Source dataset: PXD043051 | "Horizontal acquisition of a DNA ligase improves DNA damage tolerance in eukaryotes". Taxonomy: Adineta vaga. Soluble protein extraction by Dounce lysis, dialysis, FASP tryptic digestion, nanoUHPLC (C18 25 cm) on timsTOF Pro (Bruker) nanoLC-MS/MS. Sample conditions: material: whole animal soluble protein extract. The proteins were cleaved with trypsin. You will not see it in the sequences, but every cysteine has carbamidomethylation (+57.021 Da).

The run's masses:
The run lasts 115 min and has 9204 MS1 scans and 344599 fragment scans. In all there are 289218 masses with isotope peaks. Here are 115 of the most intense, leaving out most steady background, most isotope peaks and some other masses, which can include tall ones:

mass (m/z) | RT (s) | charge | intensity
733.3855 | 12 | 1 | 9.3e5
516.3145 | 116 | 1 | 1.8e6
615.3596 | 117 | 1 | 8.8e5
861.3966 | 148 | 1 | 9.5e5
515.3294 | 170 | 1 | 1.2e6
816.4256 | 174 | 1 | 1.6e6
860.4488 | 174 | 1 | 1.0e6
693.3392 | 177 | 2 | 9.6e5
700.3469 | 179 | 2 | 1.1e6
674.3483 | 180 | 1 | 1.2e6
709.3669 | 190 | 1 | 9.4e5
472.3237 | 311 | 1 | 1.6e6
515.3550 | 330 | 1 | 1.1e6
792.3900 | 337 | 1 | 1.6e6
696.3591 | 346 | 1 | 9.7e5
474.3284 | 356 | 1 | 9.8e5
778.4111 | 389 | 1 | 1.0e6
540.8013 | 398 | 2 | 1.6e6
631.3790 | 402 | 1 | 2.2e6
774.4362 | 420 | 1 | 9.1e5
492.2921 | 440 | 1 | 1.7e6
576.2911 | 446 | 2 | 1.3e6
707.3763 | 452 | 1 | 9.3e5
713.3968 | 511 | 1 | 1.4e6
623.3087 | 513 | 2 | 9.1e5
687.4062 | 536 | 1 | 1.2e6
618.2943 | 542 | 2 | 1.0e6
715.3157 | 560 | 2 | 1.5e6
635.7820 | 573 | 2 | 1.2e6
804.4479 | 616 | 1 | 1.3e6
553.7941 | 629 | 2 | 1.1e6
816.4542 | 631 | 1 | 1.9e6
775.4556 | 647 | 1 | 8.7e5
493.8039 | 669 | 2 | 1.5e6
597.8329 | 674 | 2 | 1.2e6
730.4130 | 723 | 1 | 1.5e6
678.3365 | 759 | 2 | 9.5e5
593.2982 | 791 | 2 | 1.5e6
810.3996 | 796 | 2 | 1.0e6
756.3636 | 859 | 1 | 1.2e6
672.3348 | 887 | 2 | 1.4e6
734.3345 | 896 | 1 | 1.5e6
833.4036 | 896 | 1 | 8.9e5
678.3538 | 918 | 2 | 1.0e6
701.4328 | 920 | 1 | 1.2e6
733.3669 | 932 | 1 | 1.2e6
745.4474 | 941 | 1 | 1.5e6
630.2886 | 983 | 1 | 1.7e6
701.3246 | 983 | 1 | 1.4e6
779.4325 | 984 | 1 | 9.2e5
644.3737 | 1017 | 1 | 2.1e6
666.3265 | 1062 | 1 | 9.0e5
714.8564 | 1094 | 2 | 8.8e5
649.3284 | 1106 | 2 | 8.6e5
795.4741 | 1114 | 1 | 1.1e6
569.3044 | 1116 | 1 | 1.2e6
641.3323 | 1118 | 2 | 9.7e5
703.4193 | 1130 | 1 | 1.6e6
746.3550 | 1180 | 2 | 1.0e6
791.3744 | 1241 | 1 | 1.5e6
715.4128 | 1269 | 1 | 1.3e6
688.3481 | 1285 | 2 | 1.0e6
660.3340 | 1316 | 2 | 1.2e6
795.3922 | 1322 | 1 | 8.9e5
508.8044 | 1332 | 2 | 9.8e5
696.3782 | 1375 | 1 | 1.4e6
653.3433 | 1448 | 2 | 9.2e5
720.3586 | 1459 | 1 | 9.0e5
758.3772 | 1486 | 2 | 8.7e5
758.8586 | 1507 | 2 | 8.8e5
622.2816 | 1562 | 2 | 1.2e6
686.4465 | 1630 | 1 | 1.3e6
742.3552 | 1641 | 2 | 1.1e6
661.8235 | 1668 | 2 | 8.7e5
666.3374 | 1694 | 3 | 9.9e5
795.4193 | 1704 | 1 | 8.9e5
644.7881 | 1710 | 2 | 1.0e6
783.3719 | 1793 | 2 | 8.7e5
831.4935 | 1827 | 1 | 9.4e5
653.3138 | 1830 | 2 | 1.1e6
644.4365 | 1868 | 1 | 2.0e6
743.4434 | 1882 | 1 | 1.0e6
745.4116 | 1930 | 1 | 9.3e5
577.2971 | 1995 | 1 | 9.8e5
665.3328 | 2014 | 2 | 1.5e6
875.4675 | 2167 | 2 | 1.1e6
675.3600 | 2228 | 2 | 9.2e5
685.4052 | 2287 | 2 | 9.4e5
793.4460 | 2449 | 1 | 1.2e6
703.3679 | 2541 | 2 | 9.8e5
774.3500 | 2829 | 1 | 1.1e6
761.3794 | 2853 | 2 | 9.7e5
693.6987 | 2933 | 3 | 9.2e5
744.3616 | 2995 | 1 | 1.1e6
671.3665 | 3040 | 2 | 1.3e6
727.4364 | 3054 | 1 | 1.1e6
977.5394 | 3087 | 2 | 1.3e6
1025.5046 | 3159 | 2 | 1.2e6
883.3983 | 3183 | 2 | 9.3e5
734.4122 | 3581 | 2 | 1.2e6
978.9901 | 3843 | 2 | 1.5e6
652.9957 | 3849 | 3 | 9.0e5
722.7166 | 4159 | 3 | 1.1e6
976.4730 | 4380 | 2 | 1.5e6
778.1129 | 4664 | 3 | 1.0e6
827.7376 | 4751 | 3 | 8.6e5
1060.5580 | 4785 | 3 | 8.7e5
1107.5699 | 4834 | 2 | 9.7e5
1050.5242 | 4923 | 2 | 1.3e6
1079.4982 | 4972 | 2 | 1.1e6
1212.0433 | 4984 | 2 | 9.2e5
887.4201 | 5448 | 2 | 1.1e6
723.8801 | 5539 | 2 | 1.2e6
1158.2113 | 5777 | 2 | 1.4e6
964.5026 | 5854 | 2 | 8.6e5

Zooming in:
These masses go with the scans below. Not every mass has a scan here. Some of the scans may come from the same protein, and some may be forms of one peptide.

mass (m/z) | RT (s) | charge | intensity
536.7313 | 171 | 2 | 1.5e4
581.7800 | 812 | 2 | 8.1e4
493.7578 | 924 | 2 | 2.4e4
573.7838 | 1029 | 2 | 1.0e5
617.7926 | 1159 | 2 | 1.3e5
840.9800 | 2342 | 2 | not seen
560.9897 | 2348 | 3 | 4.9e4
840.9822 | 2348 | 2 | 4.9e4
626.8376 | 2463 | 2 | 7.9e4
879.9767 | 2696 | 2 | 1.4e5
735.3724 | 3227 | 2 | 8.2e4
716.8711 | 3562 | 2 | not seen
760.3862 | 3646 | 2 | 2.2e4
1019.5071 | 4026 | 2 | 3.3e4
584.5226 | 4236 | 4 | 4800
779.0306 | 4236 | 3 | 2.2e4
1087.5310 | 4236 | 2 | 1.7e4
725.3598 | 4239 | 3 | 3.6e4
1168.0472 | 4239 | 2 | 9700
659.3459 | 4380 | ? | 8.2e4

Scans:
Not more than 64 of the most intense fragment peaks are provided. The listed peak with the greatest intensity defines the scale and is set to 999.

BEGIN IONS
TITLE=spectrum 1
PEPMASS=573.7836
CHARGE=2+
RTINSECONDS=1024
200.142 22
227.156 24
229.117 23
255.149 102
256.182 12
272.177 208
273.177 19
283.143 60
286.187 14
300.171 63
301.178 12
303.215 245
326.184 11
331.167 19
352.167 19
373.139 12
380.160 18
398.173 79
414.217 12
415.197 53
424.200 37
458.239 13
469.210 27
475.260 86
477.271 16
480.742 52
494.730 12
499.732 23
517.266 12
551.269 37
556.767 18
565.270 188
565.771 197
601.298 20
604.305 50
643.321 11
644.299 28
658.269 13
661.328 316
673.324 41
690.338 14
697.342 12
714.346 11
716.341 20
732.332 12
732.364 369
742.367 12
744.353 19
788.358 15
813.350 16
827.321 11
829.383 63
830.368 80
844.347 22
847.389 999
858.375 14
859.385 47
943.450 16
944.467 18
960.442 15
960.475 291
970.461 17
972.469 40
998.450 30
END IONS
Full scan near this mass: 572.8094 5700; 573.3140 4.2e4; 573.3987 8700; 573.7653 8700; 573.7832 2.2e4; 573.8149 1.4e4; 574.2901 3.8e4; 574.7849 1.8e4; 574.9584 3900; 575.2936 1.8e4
Putative IDs:
1) WLDAGEGDKR - almost certain
Source protein: PLAT domain-containing protein (XAT740_LOCUS1242, A0A813QH32, Adineta ricciae)
Peak labels: y8 at 847.389, y7 at 732.364, y6 at 661.328, y9 at 960.475, y2 at 303.215, a2 at 272.177, prec-NH3 2+ M+1 at 565.771, prec-NH3 2+ at 565.270, y4 at 475.260, y8-NH3 at 830.368, b2 at 300.171, y8-H2O at 829.383, b3 at 415.197, y9 2+ at 480.742, y5 at 604.305, y8 2+ at 424.200, y6-NH3 at 644.299, int LD at 229.117, b8 at 844.347, y6 2+ at 331.167, y9-NH3 at 943.450, y2-NH3 at 286.187, y4-NH3 at 458.239, y7-H2O at 714.346, y6-H2O at 643.321

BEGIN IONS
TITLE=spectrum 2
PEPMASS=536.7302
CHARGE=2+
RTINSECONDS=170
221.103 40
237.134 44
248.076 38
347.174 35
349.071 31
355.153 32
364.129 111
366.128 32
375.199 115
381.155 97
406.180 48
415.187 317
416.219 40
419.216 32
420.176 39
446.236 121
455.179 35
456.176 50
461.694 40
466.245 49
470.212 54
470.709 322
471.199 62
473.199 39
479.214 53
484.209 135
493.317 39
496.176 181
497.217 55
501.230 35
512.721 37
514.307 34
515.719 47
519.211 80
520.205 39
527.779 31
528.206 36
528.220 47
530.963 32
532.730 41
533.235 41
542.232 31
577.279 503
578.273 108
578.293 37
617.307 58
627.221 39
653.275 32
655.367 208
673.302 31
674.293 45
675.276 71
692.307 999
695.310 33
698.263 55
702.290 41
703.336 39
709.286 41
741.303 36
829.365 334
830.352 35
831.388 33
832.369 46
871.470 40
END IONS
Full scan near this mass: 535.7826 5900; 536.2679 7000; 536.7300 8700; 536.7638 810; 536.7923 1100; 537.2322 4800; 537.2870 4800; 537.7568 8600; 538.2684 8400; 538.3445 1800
Putative IDs:
1) DQHDMAAER - almost certain
Source protein: PLAT domain-containing protein (XAT740_LOCUS1242, A0A813QH32, Adineta ricciae) (or a close relative)
Peak labels: y6 at 692.307, y5 at 577.279, y7 at 829.365, y8-NH3 2+ at 470.709, y7 2+ at 415.187, b4 at 496.176, y4 at 446.236, y3 at 375.199, b3-NH3 at 364.129, b3 at 381.155, y6-NH3 at 675.276, b6 at 698.263, y8-H2O 2+ at 470.212, y8 2+ at 479.214, y7-H2O 2+ at 406.180, prec-NH3 2+ at 528.220, y6-H2O at 674.293, b5 at 627.221

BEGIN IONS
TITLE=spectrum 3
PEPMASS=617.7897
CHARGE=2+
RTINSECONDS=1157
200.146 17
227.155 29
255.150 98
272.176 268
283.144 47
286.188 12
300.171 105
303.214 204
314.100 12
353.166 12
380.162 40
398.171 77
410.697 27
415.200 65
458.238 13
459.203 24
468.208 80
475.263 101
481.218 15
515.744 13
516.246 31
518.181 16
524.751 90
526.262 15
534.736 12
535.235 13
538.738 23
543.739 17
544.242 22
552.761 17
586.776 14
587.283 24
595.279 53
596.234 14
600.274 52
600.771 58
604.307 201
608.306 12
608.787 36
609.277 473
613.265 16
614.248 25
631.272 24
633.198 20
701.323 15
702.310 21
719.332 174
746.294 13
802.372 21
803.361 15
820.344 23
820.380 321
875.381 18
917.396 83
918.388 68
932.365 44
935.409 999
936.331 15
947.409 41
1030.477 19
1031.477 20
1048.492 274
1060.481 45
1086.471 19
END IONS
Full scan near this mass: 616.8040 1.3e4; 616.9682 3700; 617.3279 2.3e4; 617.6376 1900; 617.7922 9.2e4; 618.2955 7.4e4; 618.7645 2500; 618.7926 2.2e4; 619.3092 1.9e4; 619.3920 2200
Putative IDs: none found

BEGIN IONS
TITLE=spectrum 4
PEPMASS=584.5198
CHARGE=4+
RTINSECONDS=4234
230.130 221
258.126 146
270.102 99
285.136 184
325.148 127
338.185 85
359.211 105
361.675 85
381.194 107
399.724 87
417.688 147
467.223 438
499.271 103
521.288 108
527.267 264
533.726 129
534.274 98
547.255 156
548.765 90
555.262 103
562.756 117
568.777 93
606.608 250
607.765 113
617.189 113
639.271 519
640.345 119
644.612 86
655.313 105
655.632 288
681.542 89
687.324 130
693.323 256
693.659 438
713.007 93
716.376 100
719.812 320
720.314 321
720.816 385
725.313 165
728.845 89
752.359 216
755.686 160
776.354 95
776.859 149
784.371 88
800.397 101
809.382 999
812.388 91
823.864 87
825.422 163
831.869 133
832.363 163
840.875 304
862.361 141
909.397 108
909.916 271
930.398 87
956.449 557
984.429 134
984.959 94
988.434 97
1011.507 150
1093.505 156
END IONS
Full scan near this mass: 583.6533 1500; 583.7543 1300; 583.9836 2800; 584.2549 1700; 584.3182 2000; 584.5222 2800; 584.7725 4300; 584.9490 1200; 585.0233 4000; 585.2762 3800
Putative IDs:
1) AWLFHEIGQCHFGLGDYER - highly likely
Source protein: PLAT domain-containing protein (XAT740_LOCUS1242, A0A813QH32, Adineta ricciae)
Peak labels: y7 at 809.382, y8 at 956.449, y5 at 639.271, y3 at 467.223, y17 3+ M+1 at 693.659, y12 2+ M+2 at 720.816, y12 2+ M+1 at 720.314, y12 2+ at 719.812, y14 2+ at 840.875, y16 3+ at 655.632, y17 3+ at 693.323, y15 3+ at 606.608, a2 at 230.130, y6 at 752.359, int FH at 285.136, y14-NH3 2+ at 832.363, y9 at 1093.505, y9 2+ at 547.255, y13 2+ M+1 at 776.859, b2 at 258.126, y14-H2O 2+ at 831.869, y15 2+ at 909.397, y13 2+ at 776.354, b6 at 784.371

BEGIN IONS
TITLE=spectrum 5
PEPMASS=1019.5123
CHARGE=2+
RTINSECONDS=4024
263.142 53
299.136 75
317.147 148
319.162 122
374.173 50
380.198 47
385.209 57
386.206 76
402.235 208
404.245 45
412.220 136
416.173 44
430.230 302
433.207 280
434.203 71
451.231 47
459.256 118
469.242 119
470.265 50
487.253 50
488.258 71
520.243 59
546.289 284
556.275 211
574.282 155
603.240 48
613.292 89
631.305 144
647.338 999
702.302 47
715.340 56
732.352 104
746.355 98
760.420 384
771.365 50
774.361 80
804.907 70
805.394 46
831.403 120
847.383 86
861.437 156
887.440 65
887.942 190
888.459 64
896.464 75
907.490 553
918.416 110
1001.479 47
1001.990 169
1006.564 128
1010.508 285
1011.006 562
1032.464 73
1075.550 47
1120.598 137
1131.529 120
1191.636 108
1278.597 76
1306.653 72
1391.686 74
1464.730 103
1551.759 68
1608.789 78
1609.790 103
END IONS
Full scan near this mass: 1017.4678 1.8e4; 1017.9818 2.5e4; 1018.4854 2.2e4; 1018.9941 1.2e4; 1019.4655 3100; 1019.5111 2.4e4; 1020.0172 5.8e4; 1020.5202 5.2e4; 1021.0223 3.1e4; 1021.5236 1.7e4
Putative IDs:
1) TGSALGSGTDANVFITLNGDK - almost certain
Source protein: PLAT domain-containing protein (XAT740_LOCUS1242, A0A813QH32, Adineta ricciae)
Peak labels: y6 at 647.338, prec-NH3 2+ at 1011.006, y8 at 907.490, y7 at 760.420, b5 at 430.230, prec-H2O 2+ at 1010.508, y5 at 546.289, y4 at 433.207, b7-H2O at 556.275, a5 at 402.235, y18-H2O 2+ at 887.942, y17 2+ at 861.437, b7 at 574.282, b4 at 317.147, b8 at 631.305, y10 at 1120.598, b5-H2O at 412.220, y9 at 1006.564, y3 at 319.162, b13 at 1131.529, b6-H2O at 469.242, a6 at 459.256, b11 at 918.416, y11 at 1191.636, b9 at 732.352, y16 M+1 at 1609.790, y14 at 1464.730, b8-H2O at 613.292, b10 at 847.383, y16 at 1608.789, int TLNG at 386.206, b14 at 1278.597, b4-H2O at 299.136, b15 at 1391.686, b12 at 1032.464, y12 at 1306.653, y16 2+ at 804.907, y15 at 1551.759, y18-NH3 2+ at 888.459, b6 at 487.253, y4-NH3 at 416.173

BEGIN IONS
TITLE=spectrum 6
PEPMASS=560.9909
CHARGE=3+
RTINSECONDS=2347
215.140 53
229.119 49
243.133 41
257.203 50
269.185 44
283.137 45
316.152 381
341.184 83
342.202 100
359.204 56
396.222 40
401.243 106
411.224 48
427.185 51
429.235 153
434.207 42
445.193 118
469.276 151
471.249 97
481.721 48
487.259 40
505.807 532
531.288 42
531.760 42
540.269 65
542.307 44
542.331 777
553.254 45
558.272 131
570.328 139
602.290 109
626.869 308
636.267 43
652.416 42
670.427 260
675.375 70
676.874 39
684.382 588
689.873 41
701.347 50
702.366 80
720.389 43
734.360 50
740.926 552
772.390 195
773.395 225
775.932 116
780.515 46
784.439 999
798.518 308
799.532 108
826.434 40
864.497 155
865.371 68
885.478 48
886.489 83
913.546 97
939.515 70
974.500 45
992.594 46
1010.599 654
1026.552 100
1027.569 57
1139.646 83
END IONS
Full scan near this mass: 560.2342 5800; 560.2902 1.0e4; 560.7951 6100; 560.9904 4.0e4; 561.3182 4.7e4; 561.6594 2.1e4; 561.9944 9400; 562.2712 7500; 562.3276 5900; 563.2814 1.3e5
Putative IDs:
1) ISLDLEPN[+0.9840]KKPGQLK - almost certain
Source protein: PLAT domain-containing protein (XAT740_LOCUS1242, A0A813QH32, Adineta ricciae)
Peak labels: y14 2+ at 784.439, y5 at 542.331, y9 at 1010.599, y12 2+ at 684.382, y13 2+ at 740.926, y9 2+ at 505.807, int SLD at 316.152, y11 2+ at 626.869, y7 at 798.518, y6 at 670.427, b4 at 429.235, int PN[+0.9840]KK at 469.276, b10 2+ at 570.328, y14-NH3 2+ at 775.932, a4 at 401.243, int LDL at 342.202, y8 at 913.546, int LDLE at 471.249, b10 at 1139.646, int PN[+0.9840]K at 341.184, y12-H2O 2+ at 675.375, int LE-CO at 215.140, int LD at 229.119, b4-H2O at 411.224, int LE at 243.133, int PGQL at 396.222

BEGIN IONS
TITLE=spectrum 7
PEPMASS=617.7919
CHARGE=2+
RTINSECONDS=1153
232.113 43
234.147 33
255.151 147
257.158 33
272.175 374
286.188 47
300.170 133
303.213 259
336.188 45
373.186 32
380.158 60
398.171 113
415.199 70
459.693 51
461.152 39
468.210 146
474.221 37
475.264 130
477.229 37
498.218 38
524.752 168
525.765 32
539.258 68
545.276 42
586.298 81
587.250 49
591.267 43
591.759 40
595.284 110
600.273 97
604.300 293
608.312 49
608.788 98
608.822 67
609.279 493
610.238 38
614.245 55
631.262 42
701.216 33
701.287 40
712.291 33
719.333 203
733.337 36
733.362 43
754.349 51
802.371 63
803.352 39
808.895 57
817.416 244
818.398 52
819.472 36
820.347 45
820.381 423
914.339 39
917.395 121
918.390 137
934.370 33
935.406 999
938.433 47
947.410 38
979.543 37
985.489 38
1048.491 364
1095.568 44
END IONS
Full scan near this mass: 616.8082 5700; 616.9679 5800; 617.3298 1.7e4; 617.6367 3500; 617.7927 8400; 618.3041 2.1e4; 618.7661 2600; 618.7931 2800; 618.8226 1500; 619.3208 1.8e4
Putative IDs: not identified

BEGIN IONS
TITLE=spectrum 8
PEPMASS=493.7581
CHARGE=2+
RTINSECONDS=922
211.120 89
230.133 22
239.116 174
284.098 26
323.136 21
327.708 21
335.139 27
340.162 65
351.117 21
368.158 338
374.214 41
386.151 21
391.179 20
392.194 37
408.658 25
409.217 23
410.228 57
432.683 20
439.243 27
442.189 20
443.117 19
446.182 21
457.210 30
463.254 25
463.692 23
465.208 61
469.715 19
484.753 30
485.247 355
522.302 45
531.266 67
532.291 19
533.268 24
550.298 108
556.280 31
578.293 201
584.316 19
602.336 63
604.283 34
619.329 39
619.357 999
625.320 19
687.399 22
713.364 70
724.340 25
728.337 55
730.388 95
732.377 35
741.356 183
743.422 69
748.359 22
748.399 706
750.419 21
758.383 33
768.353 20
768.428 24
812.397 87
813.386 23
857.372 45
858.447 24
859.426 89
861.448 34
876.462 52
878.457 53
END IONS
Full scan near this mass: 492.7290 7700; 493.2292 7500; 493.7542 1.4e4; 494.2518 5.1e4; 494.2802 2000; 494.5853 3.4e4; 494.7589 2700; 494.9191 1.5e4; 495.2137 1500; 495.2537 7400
Putative IDs: none found

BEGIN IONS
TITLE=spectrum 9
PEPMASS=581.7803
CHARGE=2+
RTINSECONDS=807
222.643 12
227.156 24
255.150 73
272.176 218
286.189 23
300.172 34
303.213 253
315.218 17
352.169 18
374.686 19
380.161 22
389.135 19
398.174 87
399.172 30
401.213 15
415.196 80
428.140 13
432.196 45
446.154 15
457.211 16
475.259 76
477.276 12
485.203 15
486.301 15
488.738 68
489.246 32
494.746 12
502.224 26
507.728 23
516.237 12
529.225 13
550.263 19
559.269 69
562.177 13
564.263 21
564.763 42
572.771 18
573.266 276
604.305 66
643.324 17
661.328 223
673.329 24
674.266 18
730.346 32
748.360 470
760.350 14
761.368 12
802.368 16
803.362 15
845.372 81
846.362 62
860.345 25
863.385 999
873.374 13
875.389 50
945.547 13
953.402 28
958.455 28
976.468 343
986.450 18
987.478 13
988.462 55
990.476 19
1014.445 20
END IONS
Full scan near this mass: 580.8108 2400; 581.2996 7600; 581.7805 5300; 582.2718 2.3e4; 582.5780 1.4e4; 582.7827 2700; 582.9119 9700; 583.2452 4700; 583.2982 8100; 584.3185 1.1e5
Putative IDs:
1) WLDSGEGDKR - almost certain
Source protein: PLAT domain-containing protein (XAT740_LOCUS1242, A0A813QH32, Adineta ricciae)
Peak labels: y8 at 863.385, y7 at 748.360, y9 at 976.468, prec-NH3 2+ at 573.266, y2 at 303.213, y6 at 661.328, a2 at 272.176, y8-H2O at 845.372, b3 at 415.196, y4 at 475.259, y9 2+ at 488.738, y5 at 604.305, y8-NH3 at 846.362, y8 2+ at 432.196, b2 at 300.172, y7-H2O at 730.346, y9-H2O at 958.455, b4 at 502.224, b8 at 860.345, y2-NH3 at 286.189, y7 2+ at 374.686, prec-H2O 2+ at 572.771, y6-H2O at 643.324, y3-NH3 at 401.213

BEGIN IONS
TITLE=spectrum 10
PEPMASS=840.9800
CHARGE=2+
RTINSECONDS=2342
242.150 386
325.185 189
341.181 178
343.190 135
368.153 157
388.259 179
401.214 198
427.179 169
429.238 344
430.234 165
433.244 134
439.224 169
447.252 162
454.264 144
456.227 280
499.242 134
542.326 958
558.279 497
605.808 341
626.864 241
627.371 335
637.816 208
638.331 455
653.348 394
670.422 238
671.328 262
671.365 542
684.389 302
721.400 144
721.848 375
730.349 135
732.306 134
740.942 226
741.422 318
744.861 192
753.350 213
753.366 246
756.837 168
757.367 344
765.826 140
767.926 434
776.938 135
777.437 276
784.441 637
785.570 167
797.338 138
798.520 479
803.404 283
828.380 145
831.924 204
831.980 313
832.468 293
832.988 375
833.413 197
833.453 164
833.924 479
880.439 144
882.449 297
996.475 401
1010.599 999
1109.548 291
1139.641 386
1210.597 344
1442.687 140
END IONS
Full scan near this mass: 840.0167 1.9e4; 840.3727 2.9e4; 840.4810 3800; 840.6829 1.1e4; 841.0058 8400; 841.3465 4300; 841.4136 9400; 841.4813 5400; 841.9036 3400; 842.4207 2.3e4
Same neutral mass as scan 6, at another charge and at about the same time. The peaks in common include scan 6's b4, b10, y6, y7, y9, y11 2+, y12 2+ and y14 2+.
Putative IDs:
1) ISLDLEPN[+0.9840]KKPGQLK - almost certain
Source protein: PLAT domain-containing protein (XAT740_LOCUS1242, A0A813QH32, Adineta ricciae)
Peak labels: y9 at 1010.599, b5 at 542.326, y14 2+ at 784.441, b6 at 671.365, y7 at 798.520, b14 2+ at 767.926, b6-H2O at 653.348, b10 at 1139.641, b4 at 429.238, y11 2+ M+1 at 627.371, prec-H2O 2+ at 831.980, y12 2+ at 684.389, prec-NH3 2+ at 832.468, y11 2+ at 626.864, y6 at 670.422, y3 at 388.259, int PN[+0.9840]K at 341.181

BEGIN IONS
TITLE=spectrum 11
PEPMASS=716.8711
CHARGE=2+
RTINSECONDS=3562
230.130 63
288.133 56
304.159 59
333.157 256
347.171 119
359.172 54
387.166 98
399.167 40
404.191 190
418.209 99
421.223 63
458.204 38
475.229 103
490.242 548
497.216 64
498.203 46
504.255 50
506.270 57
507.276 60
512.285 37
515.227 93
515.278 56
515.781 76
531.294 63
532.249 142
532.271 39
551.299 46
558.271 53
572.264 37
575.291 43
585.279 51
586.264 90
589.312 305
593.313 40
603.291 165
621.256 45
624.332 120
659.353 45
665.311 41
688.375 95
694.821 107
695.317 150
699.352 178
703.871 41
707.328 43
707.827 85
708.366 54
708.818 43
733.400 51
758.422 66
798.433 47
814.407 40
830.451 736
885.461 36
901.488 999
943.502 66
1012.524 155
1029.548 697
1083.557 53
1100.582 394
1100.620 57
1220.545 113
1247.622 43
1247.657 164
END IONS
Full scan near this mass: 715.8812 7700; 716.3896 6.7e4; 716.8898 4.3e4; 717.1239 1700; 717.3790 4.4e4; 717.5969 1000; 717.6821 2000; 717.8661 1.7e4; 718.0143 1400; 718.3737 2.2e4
Putative IDs:
1) GQFAQAIQVWER - almost certain
Source protein: PLAT domain-containing protein (XAT740_LOCUS1242, A0A813QH32, Adineta ricciae)
Peak labels: y7 at 901.488, y6 at 830.451, y8 at 1029.548, y3 at 490.242, y9 at 1100.582, y4 at 589.312, b3 at 333.157, b4 at 404.191, b7-NH3 at 699.352, b6 at 603.291, y10 at 1247.657, y8-NH3 at 1012.524, b5 at 532.249, y10 2+ at 624.332, int QFA at 347.171, int QFAQ at 475.229, int FAQA at 418.209, b4-NH3 at 387.166, b5-NH3 at 515.227, b6-NH3 at 586.264, b9 at 943.502, y2 at 304.159, y8-H2O 2+ at 506.270, y8 2+ at 515.278, prec-NH3 2+ at 708.366, y9-NH3 at 1083.557, b6-H2O at 585.279, a5 at 504.255, a6 at 575.291

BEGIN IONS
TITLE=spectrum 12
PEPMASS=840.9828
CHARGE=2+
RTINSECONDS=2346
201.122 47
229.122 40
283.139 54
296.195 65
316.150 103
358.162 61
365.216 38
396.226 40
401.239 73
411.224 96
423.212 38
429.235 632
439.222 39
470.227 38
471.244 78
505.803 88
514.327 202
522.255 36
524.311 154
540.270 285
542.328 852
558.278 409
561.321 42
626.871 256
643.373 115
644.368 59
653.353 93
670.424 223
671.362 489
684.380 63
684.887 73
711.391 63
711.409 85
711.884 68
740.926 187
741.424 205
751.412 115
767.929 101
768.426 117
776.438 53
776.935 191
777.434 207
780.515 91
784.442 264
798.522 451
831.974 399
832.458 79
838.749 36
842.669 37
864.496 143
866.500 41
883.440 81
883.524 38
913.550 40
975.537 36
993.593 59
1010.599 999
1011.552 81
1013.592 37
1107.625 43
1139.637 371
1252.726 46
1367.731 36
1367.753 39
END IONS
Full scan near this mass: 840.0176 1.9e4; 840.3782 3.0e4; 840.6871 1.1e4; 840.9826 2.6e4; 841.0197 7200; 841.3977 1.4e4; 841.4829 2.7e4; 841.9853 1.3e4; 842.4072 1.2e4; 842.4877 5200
The same neutral mass as scan 6, at another charge and at about the same time. The peaks in common include that scan's y7, y8, y9, y9 2+, y11 2+, y12 2+, y13 2+ and y14 2+.
Putative IDs:
1) ISLDLEPN[+0.9840]KKPGQLK - almost certain
Source protein: PLAT domain-containing protein (XAT740_LOCUS1242, A0A813QH32, Adineta ricciae)
Peak labels: y9 at 1010.599, b5 at 542.328, b4 at 429.235, b6 at 671.362, y7 at 798.522, prec-H2O 2+ at 831.974, b10 at 1139.637, y14 2+ at 784.442, y11 2+ at 626.871, y6 at 670.424, y13 2+ M+1 at 741.424, a5 at 514.327, y13 2+ at 740.926, b5-H2O at 524.311, b7 at 768.426, int SLD at 316.150, b14 2+ at 767.929, b4-H2O at 411.224, b6-H2O at 653.353, y9 2+ at 505.803, b8 at 883.440, b9 at 1011.552, prec-NH3 2+ at 832.458, int LDLE at 471.244, y12 2+ M+1 at 684.887, a4 at 401.239, b3-H2O at 296.195, b13 2+ at 711.391, y12 2+ at 684.380, int DLE at 358.162, y9-NH3 at 993.593, int PGQ at 283.139, b2 at 201.122, y11 at 1252.726, b10-H2O 2+ at 561.321, int PGQL at 396.226, y8 at 913.550, y12 at 1367.753, int EPN[+0.9840]K at 470.227

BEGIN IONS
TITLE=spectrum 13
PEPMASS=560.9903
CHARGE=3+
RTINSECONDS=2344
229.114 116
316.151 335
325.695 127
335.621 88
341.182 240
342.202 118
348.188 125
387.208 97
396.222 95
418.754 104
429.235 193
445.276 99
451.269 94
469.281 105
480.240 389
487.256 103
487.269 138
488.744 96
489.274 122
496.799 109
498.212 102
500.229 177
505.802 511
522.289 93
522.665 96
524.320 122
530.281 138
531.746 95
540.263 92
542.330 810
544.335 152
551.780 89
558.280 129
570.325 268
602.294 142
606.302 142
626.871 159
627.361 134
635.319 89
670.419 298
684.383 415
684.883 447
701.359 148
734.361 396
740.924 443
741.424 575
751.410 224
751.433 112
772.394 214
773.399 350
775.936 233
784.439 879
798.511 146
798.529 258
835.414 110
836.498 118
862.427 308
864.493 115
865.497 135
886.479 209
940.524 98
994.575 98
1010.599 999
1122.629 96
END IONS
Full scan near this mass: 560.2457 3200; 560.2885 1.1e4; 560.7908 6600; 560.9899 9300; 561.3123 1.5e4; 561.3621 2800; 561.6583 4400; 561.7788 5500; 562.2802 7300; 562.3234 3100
The same precursor as scan 6 and at about the same time. The peaks in common include scan 6's y6, y7, y9, y9 2+, y11 2+, y12 2+, y13 2+ and y14 2+.
Putative IDs:
1) ISLDLEPN[+0.9840]KKPGQLK - highly likely
Source protein: PLAT domain-containing protein (XAT740_LOCUS1242, A0A813QH32, Adineta ricciae)
Peak labels: y9 at 1010.599, y14 2+ at 784.439, y5 at 542.330, y13 2+ M+1 at 741.424, y9 2+ at 505.802, y12 2+ M+1 at 684.883, y13 2+ at 740.924, y12 2+ at 684.383, int SLD at 316.151, y6 at 670.419, b10 2+ at 570.325, int PN[+0.9840]K at 341.182, y14-NH3 2+ at 775.936, b4 at 429.235, y11 2+ at 626.871, y7 at 798.511, int LDL at 342.202, int PN[+0.9840]KK at 469.281, y4 at 445.276, y10-NH3 at 1122.629, int PGQL at 396.222

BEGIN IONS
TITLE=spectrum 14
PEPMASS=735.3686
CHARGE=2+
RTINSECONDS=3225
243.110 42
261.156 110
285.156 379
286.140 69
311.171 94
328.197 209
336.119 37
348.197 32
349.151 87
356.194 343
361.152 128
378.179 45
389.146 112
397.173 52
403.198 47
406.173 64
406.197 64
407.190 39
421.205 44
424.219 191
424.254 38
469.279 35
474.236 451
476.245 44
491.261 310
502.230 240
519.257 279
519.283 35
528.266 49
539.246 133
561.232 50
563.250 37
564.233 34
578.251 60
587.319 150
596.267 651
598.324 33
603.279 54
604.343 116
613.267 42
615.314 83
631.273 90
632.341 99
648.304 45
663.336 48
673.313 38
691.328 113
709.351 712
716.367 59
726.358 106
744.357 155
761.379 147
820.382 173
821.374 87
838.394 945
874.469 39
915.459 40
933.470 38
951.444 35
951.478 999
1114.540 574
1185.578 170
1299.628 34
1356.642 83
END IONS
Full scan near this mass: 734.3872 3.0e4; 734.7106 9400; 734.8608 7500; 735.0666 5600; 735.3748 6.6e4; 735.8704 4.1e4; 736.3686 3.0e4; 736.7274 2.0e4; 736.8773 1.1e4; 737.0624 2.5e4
Putative IDs:
1) LGNAYLELGDYNK - almost certain
Source protein: PLAT domain-containing protein (XAT740_LOCUS1242, A0A813QH32, Adineta ricciae)
Peak labels: y8 at 951.478, y7 at 838.394, y6 at 709.351, y5 at 596.267, y9 at 1114.540, b3 at 285.156, b4 at 356.194, a5 at 491.261, b5 at 519.257, b5-NH3 at 502.230, a4 at 328.197, y3 at 424.219, y7-H2O at 820.382, y10 at 1185.578, b7-NH3 at 744.357, b7 at 761.379, y4 at 539.246, a6 at 604.343, y2 at 261.156, prec-H2O 2+ at 726.358, b6 at 632.341, int NAY at 349.151, y7-NH3 at 821.374, b6-NH3 at 615.314, y12 at 1356.642, int LGD at 286.140, int GNAY at 406.173, int YLE at 406.197, y5-H2O at 578.251, y8 2+ at 476.245, int GNA at 243.110, y3-NH3 at 407.190, b8 at 874.469, y8-H2O at 933.470, int GDY at 336.119, int YLEL at 519.283, y11 at 1299.628

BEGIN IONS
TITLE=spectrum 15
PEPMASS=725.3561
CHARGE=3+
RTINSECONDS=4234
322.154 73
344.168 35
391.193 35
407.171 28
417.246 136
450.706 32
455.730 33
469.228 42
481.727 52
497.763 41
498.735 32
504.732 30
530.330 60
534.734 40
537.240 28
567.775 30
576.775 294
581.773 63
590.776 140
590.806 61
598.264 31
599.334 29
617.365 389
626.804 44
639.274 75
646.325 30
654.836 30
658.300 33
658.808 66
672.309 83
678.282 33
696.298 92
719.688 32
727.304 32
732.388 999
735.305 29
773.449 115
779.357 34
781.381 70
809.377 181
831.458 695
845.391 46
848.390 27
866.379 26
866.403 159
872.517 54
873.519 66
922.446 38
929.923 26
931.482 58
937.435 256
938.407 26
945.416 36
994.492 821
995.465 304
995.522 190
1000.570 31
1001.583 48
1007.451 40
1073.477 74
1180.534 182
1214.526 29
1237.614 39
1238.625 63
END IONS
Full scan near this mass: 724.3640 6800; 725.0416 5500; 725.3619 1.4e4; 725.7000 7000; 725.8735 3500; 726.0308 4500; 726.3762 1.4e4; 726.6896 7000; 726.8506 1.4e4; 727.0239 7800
Putative IDs:
1) LEHDGSGIGAGWYVDSVE[+14.0157]VR[+14.0157] - about even
Source protein: PLAT domain-containing protein (XAT740_LOCUS1242, A0A813QH32, Adineta ricciae), if the peptide is right
Peak labels: y6 at 732.388, y7 at 831.458, y5 at 617.365, b10 at 937.435, b12 at 1180.534, b8 at 809.377, b9 at 866.403, b12 2+ at 590.776, b7 at 696.298, b13 2+ at 672.309, b6 at 639.274, a8 at 781.381, b12-H2O 2+ at 581.773, y9 2+ at 590.806, y4 at 530.330, b10 2+ at 469.228, y8 2+ at 497.763, y10 at 1237.614, b15 2+ at 779.357, b7-H2O at 678.282, prec-NH3 3+ at 719.688, y11 2+ at 654.836, y11-NH3 2+ at 646.325, int GWY at 407.171, b9-H2O at 848.390

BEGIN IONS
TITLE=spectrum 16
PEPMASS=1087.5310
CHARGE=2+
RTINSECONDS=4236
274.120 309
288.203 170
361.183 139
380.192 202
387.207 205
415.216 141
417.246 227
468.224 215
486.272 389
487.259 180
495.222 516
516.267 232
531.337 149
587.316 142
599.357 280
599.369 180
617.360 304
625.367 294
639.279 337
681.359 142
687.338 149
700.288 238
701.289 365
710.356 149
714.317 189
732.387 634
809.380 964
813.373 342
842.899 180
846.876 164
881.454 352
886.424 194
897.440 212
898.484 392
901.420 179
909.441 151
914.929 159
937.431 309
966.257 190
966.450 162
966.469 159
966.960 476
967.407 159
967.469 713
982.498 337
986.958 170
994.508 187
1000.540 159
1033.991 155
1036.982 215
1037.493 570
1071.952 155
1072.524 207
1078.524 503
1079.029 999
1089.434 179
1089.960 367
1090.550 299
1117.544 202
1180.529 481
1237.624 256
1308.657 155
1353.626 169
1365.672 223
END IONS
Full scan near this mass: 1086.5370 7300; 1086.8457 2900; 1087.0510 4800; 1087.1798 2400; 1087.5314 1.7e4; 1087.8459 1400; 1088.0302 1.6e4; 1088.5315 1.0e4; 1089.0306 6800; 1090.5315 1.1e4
Putative IDs:
1) LEHDGSGIGAGWYVDSVE[+14.0157]VR[+14.0157] - about even
2) LEHDGSGIGAGWYVD[+14.0157]SVEVR[+14.0157] - less likely
3) LEHDGSGIGAGWYVD[+14.0157]SVE[+14.0157]VR - less likely
Source protein: PLAT domain-containing protein (XAT740_LOCUS1242, A0A813QH32, Adineta ricciae), if the peptide is right
Peak labels (first sequence): prec-NH3 2+ at 1079.029, b8 at 809.380, y6 at 732.387, b4 at 495.222, prec-H2O 2+ at 1078.524, b12 at 1180.529, b6 at 639.279, b10 at 937.431, y5 at 617.360, y5-H2O at 599.357, y10 at 1237.624, y12 at 1365.672, b3 at 380.192, y8 at 994.508, y2 at 288.203, y18 2+ at 966.469, y11 at 1308.657, a10 at 909.441

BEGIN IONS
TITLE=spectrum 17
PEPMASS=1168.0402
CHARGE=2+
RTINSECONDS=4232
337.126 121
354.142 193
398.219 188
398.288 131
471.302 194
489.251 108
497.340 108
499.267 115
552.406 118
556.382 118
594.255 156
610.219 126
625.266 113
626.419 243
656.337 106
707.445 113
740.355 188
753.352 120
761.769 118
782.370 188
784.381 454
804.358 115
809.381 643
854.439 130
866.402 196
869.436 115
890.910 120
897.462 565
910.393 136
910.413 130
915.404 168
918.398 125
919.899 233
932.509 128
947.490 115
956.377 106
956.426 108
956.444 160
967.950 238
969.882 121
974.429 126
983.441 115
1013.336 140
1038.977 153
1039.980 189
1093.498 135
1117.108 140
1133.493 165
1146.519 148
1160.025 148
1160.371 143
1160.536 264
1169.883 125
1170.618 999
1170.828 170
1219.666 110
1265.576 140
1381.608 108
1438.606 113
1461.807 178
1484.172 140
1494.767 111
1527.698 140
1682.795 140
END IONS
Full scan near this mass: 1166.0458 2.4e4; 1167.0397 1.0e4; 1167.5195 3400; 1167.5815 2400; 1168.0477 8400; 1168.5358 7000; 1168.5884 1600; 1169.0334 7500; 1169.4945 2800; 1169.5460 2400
The same neutral mass as scan 4, at another charge and at about the same time. Recurring here: that scan's b6, y7, y8 and y9.
Putative IDs:
1) AWLFHEIGQCHFGLGDYER - highly likely
Source protein: PLAT domain-containing protein (XAT740_LOCUS1242, A0A813QH32, Adineta ricciae)
Peak labels: y7 at 809.381, b7 at 897.462, b6 at 784.381, int LFH at 398.219, y8 at 956.444, y9 at 1093.498, y16-NH3 2+ at 974.429, y12 at 1438.606, y11 at 1381.608

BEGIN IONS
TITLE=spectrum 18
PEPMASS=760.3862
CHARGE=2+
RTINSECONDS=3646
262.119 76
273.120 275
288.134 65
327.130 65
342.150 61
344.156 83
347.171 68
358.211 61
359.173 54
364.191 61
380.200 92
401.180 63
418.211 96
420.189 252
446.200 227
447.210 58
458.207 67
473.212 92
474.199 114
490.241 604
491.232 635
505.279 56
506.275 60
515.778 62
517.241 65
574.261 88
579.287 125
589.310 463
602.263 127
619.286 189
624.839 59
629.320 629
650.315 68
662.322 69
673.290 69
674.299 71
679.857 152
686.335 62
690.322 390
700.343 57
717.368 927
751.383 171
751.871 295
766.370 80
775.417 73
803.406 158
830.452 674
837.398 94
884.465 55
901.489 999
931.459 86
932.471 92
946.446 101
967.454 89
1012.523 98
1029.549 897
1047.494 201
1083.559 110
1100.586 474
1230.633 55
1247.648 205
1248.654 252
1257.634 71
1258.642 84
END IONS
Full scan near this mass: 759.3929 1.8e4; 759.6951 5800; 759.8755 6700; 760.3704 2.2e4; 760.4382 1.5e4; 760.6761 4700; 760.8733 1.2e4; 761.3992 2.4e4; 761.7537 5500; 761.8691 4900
Against scan 11, this peptide measures about 87.03 Da heavier. Shared peaks include scan 11's y3, y4, y6, y7, y8, y9 and y10. Shifted by that mass: that scan's b3 to 420.189 (b4 here), b5 to 619.286 (b6 here), b6 to 690.322 (b7 here).
Putative IDs:
1) SGQFAQAIQVWER - almost certain
Source protein: PLAT domain-containing protein (XAT740_LOCUS1242, A0A813QH32, Adineta ricciae)
Peak labels: y7 at 901.489, y5 at 717.368, y8 at 1029.549, y6 at 830.452, y3 at 490.241, y9 at 1100.586, y4 at 589.310, b7 at 690.322, prec-NH3 2+ at 751.871, b3 at 273.120, b4 at 420.189, y10 M+1 at 1248.654, y10 at 1247.648, b6 at 619.286, prec-H2O 2+ at 751.383, b8 at 803.406, b6-NH3 at 602.263, b5-NH3 at 474.199, y9-NH3 at 1083.559, b10-H2O at 1012.523, int FAQA at 418.211, b9 M+1 at 932.471, b5-H2O at 473.212, b9 at 931.459, b7-NH3 at 673.290, a7 at 662.322, int QFA at 347.171, y8-H2O 2+ at 506.275, y5-NH3 at 700.343, y10-NH3 at 1230.633, y7-NH3 at 884.465

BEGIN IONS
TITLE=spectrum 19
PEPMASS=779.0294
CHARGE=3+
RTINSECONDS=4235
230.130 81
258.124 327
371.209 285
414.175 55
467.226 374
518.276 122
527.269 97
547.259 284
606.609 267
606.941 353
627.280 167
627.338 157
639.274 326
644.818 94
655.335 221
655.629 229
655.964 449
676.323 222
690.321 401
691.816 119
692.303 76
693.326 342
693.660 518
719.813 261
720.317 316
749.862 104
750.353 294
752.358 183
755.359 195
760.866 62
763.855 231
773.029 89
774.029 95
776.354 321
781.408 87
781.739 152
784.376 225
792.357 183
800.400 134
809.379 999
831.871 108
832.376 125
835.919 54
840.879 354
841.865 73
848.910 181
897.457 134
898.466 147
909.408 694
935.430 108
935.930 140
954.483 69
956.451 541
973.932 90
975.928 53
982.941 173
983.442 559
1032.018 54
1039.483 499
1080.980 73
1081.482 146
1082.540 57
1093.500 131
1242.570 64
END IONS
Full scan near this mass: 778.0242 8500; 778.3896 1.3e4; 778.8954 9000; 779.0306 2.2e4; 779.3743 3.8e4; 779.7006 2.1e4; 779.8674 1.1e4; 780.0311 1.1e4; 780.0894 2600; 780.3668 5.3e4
Same neutral mass as scan 17, in a different charge state and at about the same time. Shared peaks include scan 17's b6, b7, y7, y8 and y9.
Putative IDs:
1) AWLFHEIGQCHFGLGDYER - almost certain
Source protein: PLAT domain-containing protein (XAT740_LOCUS1242, A0A813QH32, Adineta ricciae)
Peak labels: y7 at 809.379, y15 2+ at 909.408, y8 at 956.451, y17 3+ M+1 at 693.660, y17 2+ at 1039.483, y16 3+ M+1 at 655.964, b11 2+ at 690.321, y3 at 467.226, y14 2+ at 840.879, y17 3+ at 693.326, b2 at 258.124, y5 at 639.274, y13 2+ at 776.354, y12 2+ M+1 at 720.317, b3 at 371.209, y9 2+ at 547.259, y12 2+ at 719.813, b12 2+ at 763.855, y16 3+ at 655.629, b6 at 784.376, b5 at 655.335, y6 at 752.358, b13 2+ at 792.357, b14 2+ at 848.910, y16 2+ at 982.941, y10 2+ at 627.280, a5 at 627.338, b7 M+1 at 898.466, b18 2+ M+1 at 1081.482, b7 at 897.457, y9 at 1093.500, y14-H2O 2+ M+1 at 832.376, b4 at 518.276, y14-H2O 2+ at 831.871, y16-H2O 2+ at 973.932, prec-H2O 3+ at 773.029, a2 at 230.130, b18 2+ at 1080.980, b8 at 954.483, b10 at 1242.570, b9 at 1082.540, int FHE at 414.175

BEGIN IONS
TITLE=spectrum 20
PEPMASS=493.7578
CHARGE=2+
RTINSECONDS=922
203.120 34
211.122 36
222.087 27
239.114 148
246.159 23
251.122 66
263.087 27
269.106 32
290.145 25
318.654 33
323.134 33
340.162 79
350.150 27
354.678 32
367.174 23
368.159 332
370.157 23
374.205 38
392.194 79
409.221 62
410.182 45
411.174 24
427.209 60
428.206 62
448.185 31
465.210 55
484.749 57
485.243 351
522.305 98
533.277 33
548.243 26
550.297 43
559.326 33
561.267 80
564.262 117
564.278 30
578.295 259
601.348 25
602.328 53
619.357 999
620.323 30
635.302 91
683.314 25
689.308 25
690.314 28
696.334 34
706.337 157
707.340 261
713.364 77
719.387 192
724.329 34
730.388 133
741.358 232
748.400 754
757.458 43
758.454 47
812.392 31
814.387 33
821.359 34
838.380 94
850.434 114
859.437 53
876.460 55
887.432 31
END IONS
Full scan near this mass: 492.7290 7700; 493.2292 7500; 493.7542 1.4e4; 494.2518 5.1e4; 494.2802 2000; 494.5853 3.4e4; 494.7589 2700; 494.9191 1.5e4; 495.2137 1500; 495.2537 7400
Putative IDs: no confident match

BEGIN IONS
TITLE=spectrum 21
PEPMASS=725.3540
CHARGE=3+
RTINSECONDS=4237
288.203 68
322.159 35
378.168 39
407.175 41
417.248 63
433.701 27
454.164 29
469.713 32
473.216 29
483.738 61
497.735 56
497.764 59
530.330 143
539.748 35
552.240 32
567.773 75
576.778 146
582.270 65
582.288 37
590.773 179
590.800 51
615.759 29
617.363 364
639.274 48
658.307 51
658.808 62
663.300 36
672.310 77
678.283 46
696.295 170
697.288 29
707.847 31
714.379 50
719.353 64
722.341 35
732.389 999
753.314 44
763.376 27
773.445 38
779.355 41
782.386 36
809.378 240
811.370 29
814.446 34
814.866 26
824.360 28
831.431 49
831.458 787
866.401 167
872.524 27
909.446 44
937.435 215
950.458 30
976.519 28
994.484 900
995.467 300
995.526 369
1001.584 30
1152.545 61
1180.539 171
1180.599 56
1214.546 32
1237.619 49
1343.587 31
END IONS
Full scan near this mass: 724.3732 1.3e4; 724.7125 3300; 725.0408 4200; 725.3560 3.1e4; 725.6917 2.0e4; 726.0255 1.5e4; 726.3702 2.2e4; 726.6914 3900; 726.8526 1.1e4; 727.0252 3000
Putative IDs:
1) LEHDGSGIGAGWYVDSVE[+14.0157]VR[+14.0157] - more likely than not
Source protein: PLAT domain-containing protein (XAT740_LOCUS1242, A0A813QH32, Adineta ricciae), if the peptide is right
Peak labels: y6 at 732.389, y7 at 831.458, y5 at 617.363, b8 at 809.378, b10 at 937.435, b12 2+ at 590.773, b12 at 1180.539, b7 at 696.295, b9 at 866.401, y4 at 530.330, b13 2+ at 672.310, y2 at 288.203, prec-H2O 3+ at 719.353, a12 at 1152.545, y8 2+ at 497.764, b11 2+ at 497.735, y9 at 1180.599, y9 2+ at 590.800, y6-H2O at 714.379, y10 at 1237.619, b6 at 639.274, b7-H2O at 678.283, a10 at 909.446, b15 2+ at 779.355, int YVD at 378.168, y9-NH3 2+ at 582.288, b13-H2O 2+ at 663.300, b5 at 552.240, y8-H2O at 976.519, b9 2+ at 433.701

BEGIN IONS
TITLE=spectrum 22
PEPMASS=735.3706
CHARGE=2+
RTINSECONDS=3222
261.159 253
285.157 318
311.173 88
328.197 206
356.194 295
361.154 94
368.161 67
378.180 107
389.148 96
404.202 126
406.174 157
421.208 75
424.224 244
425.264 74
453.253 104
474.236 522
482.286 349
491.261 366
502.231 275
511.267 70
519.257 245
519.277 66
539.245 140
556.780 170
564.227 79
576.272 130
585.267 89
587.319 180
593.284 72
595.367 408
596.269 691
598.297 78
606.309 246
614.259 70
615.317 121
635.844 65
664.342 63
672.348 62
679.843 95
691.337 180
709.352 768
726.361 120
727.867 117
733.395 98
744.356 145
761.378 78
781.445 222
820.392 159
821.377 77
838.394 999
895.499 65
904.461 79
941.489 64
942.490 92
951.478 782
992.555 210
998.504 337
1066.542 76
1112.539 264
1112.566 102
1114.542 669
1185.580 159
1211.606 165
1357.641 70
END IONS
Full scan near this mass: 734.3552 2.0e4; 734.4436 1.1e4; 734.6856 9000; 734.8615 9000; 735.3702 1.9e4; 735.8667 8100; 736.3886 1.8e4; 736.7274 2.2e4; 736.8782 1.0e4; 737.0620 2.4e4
The same precursor as scan 14 and at about the same time. The peaks in common include that scan's y3, y4, y5, y6, y7, y8, y9 and y10.
Putative IDs:
1) LGNAYLELGDYNK - almost certain
Source protein: PLAT domain-containing protein (XAT740_LOCUS1242, A0A813QH32, Adineta ricciae)
Peak labels: y7 at 838.394, y8 at 951.478, y6 at 709.352, y5 at 596.269, y9 at 1114.542, a5 at 491.261, b3 at 285.157, b4 at 356.194, b5-NH3 at 502.231, y2 at 261.159, b5 at 519.257, y3 at 424.224, a4 at 328.197, y6-H2O at 691.337, y7-H2O at 820.392, y10 at 1185.580, int GNAY at 406.174, b7-NH3 at 744.356, y4 at 539.245, b6-NH3 at 615.317, prec-H2O 2+ at 726.361, b7 at 761.378, y7-NH3 at 821.377

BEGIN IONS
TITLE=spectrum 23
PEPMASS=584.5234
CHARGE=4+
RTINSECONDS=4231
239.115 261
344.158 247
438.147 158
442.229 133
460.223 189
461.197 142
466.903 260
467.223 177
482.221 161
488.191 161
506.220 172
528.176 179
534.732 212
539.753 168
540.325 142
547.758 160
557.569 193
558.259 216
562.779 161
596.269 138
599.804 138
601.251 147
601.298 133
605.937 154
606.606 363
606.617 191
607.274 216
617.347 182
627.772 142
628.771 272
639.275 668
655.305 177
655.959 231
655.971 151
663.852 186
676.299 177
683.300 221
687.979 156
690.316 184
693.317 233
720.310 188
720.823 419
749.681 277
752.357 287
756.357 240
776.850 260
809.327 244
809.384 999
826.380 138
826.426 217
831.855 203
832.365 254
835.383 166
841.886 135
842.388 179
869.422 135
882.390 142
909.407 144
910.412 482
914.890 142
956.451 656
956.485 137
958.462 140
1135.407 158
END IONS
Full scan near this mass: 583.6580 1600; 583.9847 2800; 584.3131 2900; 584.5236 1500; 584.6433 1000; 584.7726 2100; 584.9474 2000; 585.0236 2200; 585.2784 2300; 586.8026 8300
The same neutral mass as scan 19, in a different charge state and at about the same time. Shared peaks include that scan's b11 2+, y3, y5, y6, y7, y8, y15 2+ and y17 3+.
Putative IDs:
1) AWLFHEIGQCHFGLGDYER - highly likely
Source protein: PLAT domain-containing protein (XAT740_LOCUS1242, A0A813QH32, Adineta ricciae)
Peak labels: y7 at 809.384, y5 at 639.275, y8 at 956.451, y15 3+ at 606.606, y6 at 752.357, y14-NH3 2+ at 832.365, y17 3+ at 693.317, y14-H2O 2+ at 831.855, b11 2+ at 690.316, y3 at 467.223, y15 2+ at 909.407, y11 3+ at 461.197

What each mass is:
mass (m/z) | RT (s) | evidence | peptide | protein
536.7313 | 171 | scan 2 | DQHDMAAER | PLAT domain-containing protein (A0A813QH32) (or a close relative)
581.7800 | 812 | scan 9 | WLDSGEGDKR | PLAT domain-containing protein (A0A813QH32)
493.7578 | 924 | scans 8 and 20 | unknown | -
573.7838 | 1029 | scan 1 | WLDAGEGDKR | PLAT domain-containing protein (A0A813QH32)
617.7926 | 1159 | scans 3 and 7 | unknown | -
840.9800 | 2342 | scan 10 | ISLDLEPN[+0.9840]KKPGQLK | PLAT domain-containing protein (A0A813QH32)
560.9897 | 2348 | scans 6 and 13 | ISLDLEPN[+0.9840]KKPGQLK | PLAT domain-containing protein (A0A813QH32)
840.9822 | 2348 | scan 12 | ISLDLEPN[+0.9840]KKPGQLK | PLAT domain-containing protein (A0A813QH32)
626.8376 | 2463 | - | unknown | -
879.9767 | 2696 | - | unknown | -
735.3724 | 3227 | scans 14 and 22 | LGNAYLELGDYNK | PLAT domain-containing protein (A0A813QH32)
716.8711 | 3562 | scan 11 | GQFAQAIQVWER | PLAT domain-containing protein (A0A813QH32)
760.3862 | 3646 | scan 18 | SGQFAQAIQVWER | PLAT domain-containing protein (A0A813QH32)
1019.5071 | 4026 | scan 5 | TGSALGSGTDANVFITLNGDK | PLAT domain-containing protein (A0A813QH32)
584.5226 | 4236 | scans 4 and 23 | AWLFHEIGQCHFGLGDYER | PLAT domain-containing protein (A0A813QH32)
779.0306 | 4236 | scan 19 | AWLFHEIGQCHFGLGDYER | PLAT domain-containing protein (A0A813QH32)
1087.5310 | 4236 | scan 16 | LEHDGSGIGAGWYVDSVE[+14.0157]VR[+14.0157] (only a guess) | PLAT domain-containing protein (A0A813QH32), if the peptide is right
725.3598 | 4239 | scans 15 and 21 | LEHDGSGIGAGWYVDSVE[+14.0157]VR[+14.0157] (uncertain) | PLAT domain-containing protein (A0A813QH32), if the peptide is right
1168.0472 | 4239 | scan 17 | AWLFHEIGQCHFGLGDYER | PLAT domain-containing protein (A0A813QH32)
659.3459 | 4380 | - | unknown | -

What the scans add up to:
- Scans 1, 2, 4, 5, 6, 9, 10, 11, 12, 13, 14, 17, 18, 19, 22 and 23: 9 peptides of PLAT domain-containing protein (XAT740_LOCUS1242, A0A813QH32, Adineta ricciae). These scans cover residues 336-348, 383-395, 407-425, 479-487, 676-696, 1248-1257 and 1558-1582 of its 1609 residues. 1 of the peptides could also come from a close relative. Scans 15, 16 and 21 may belong here too.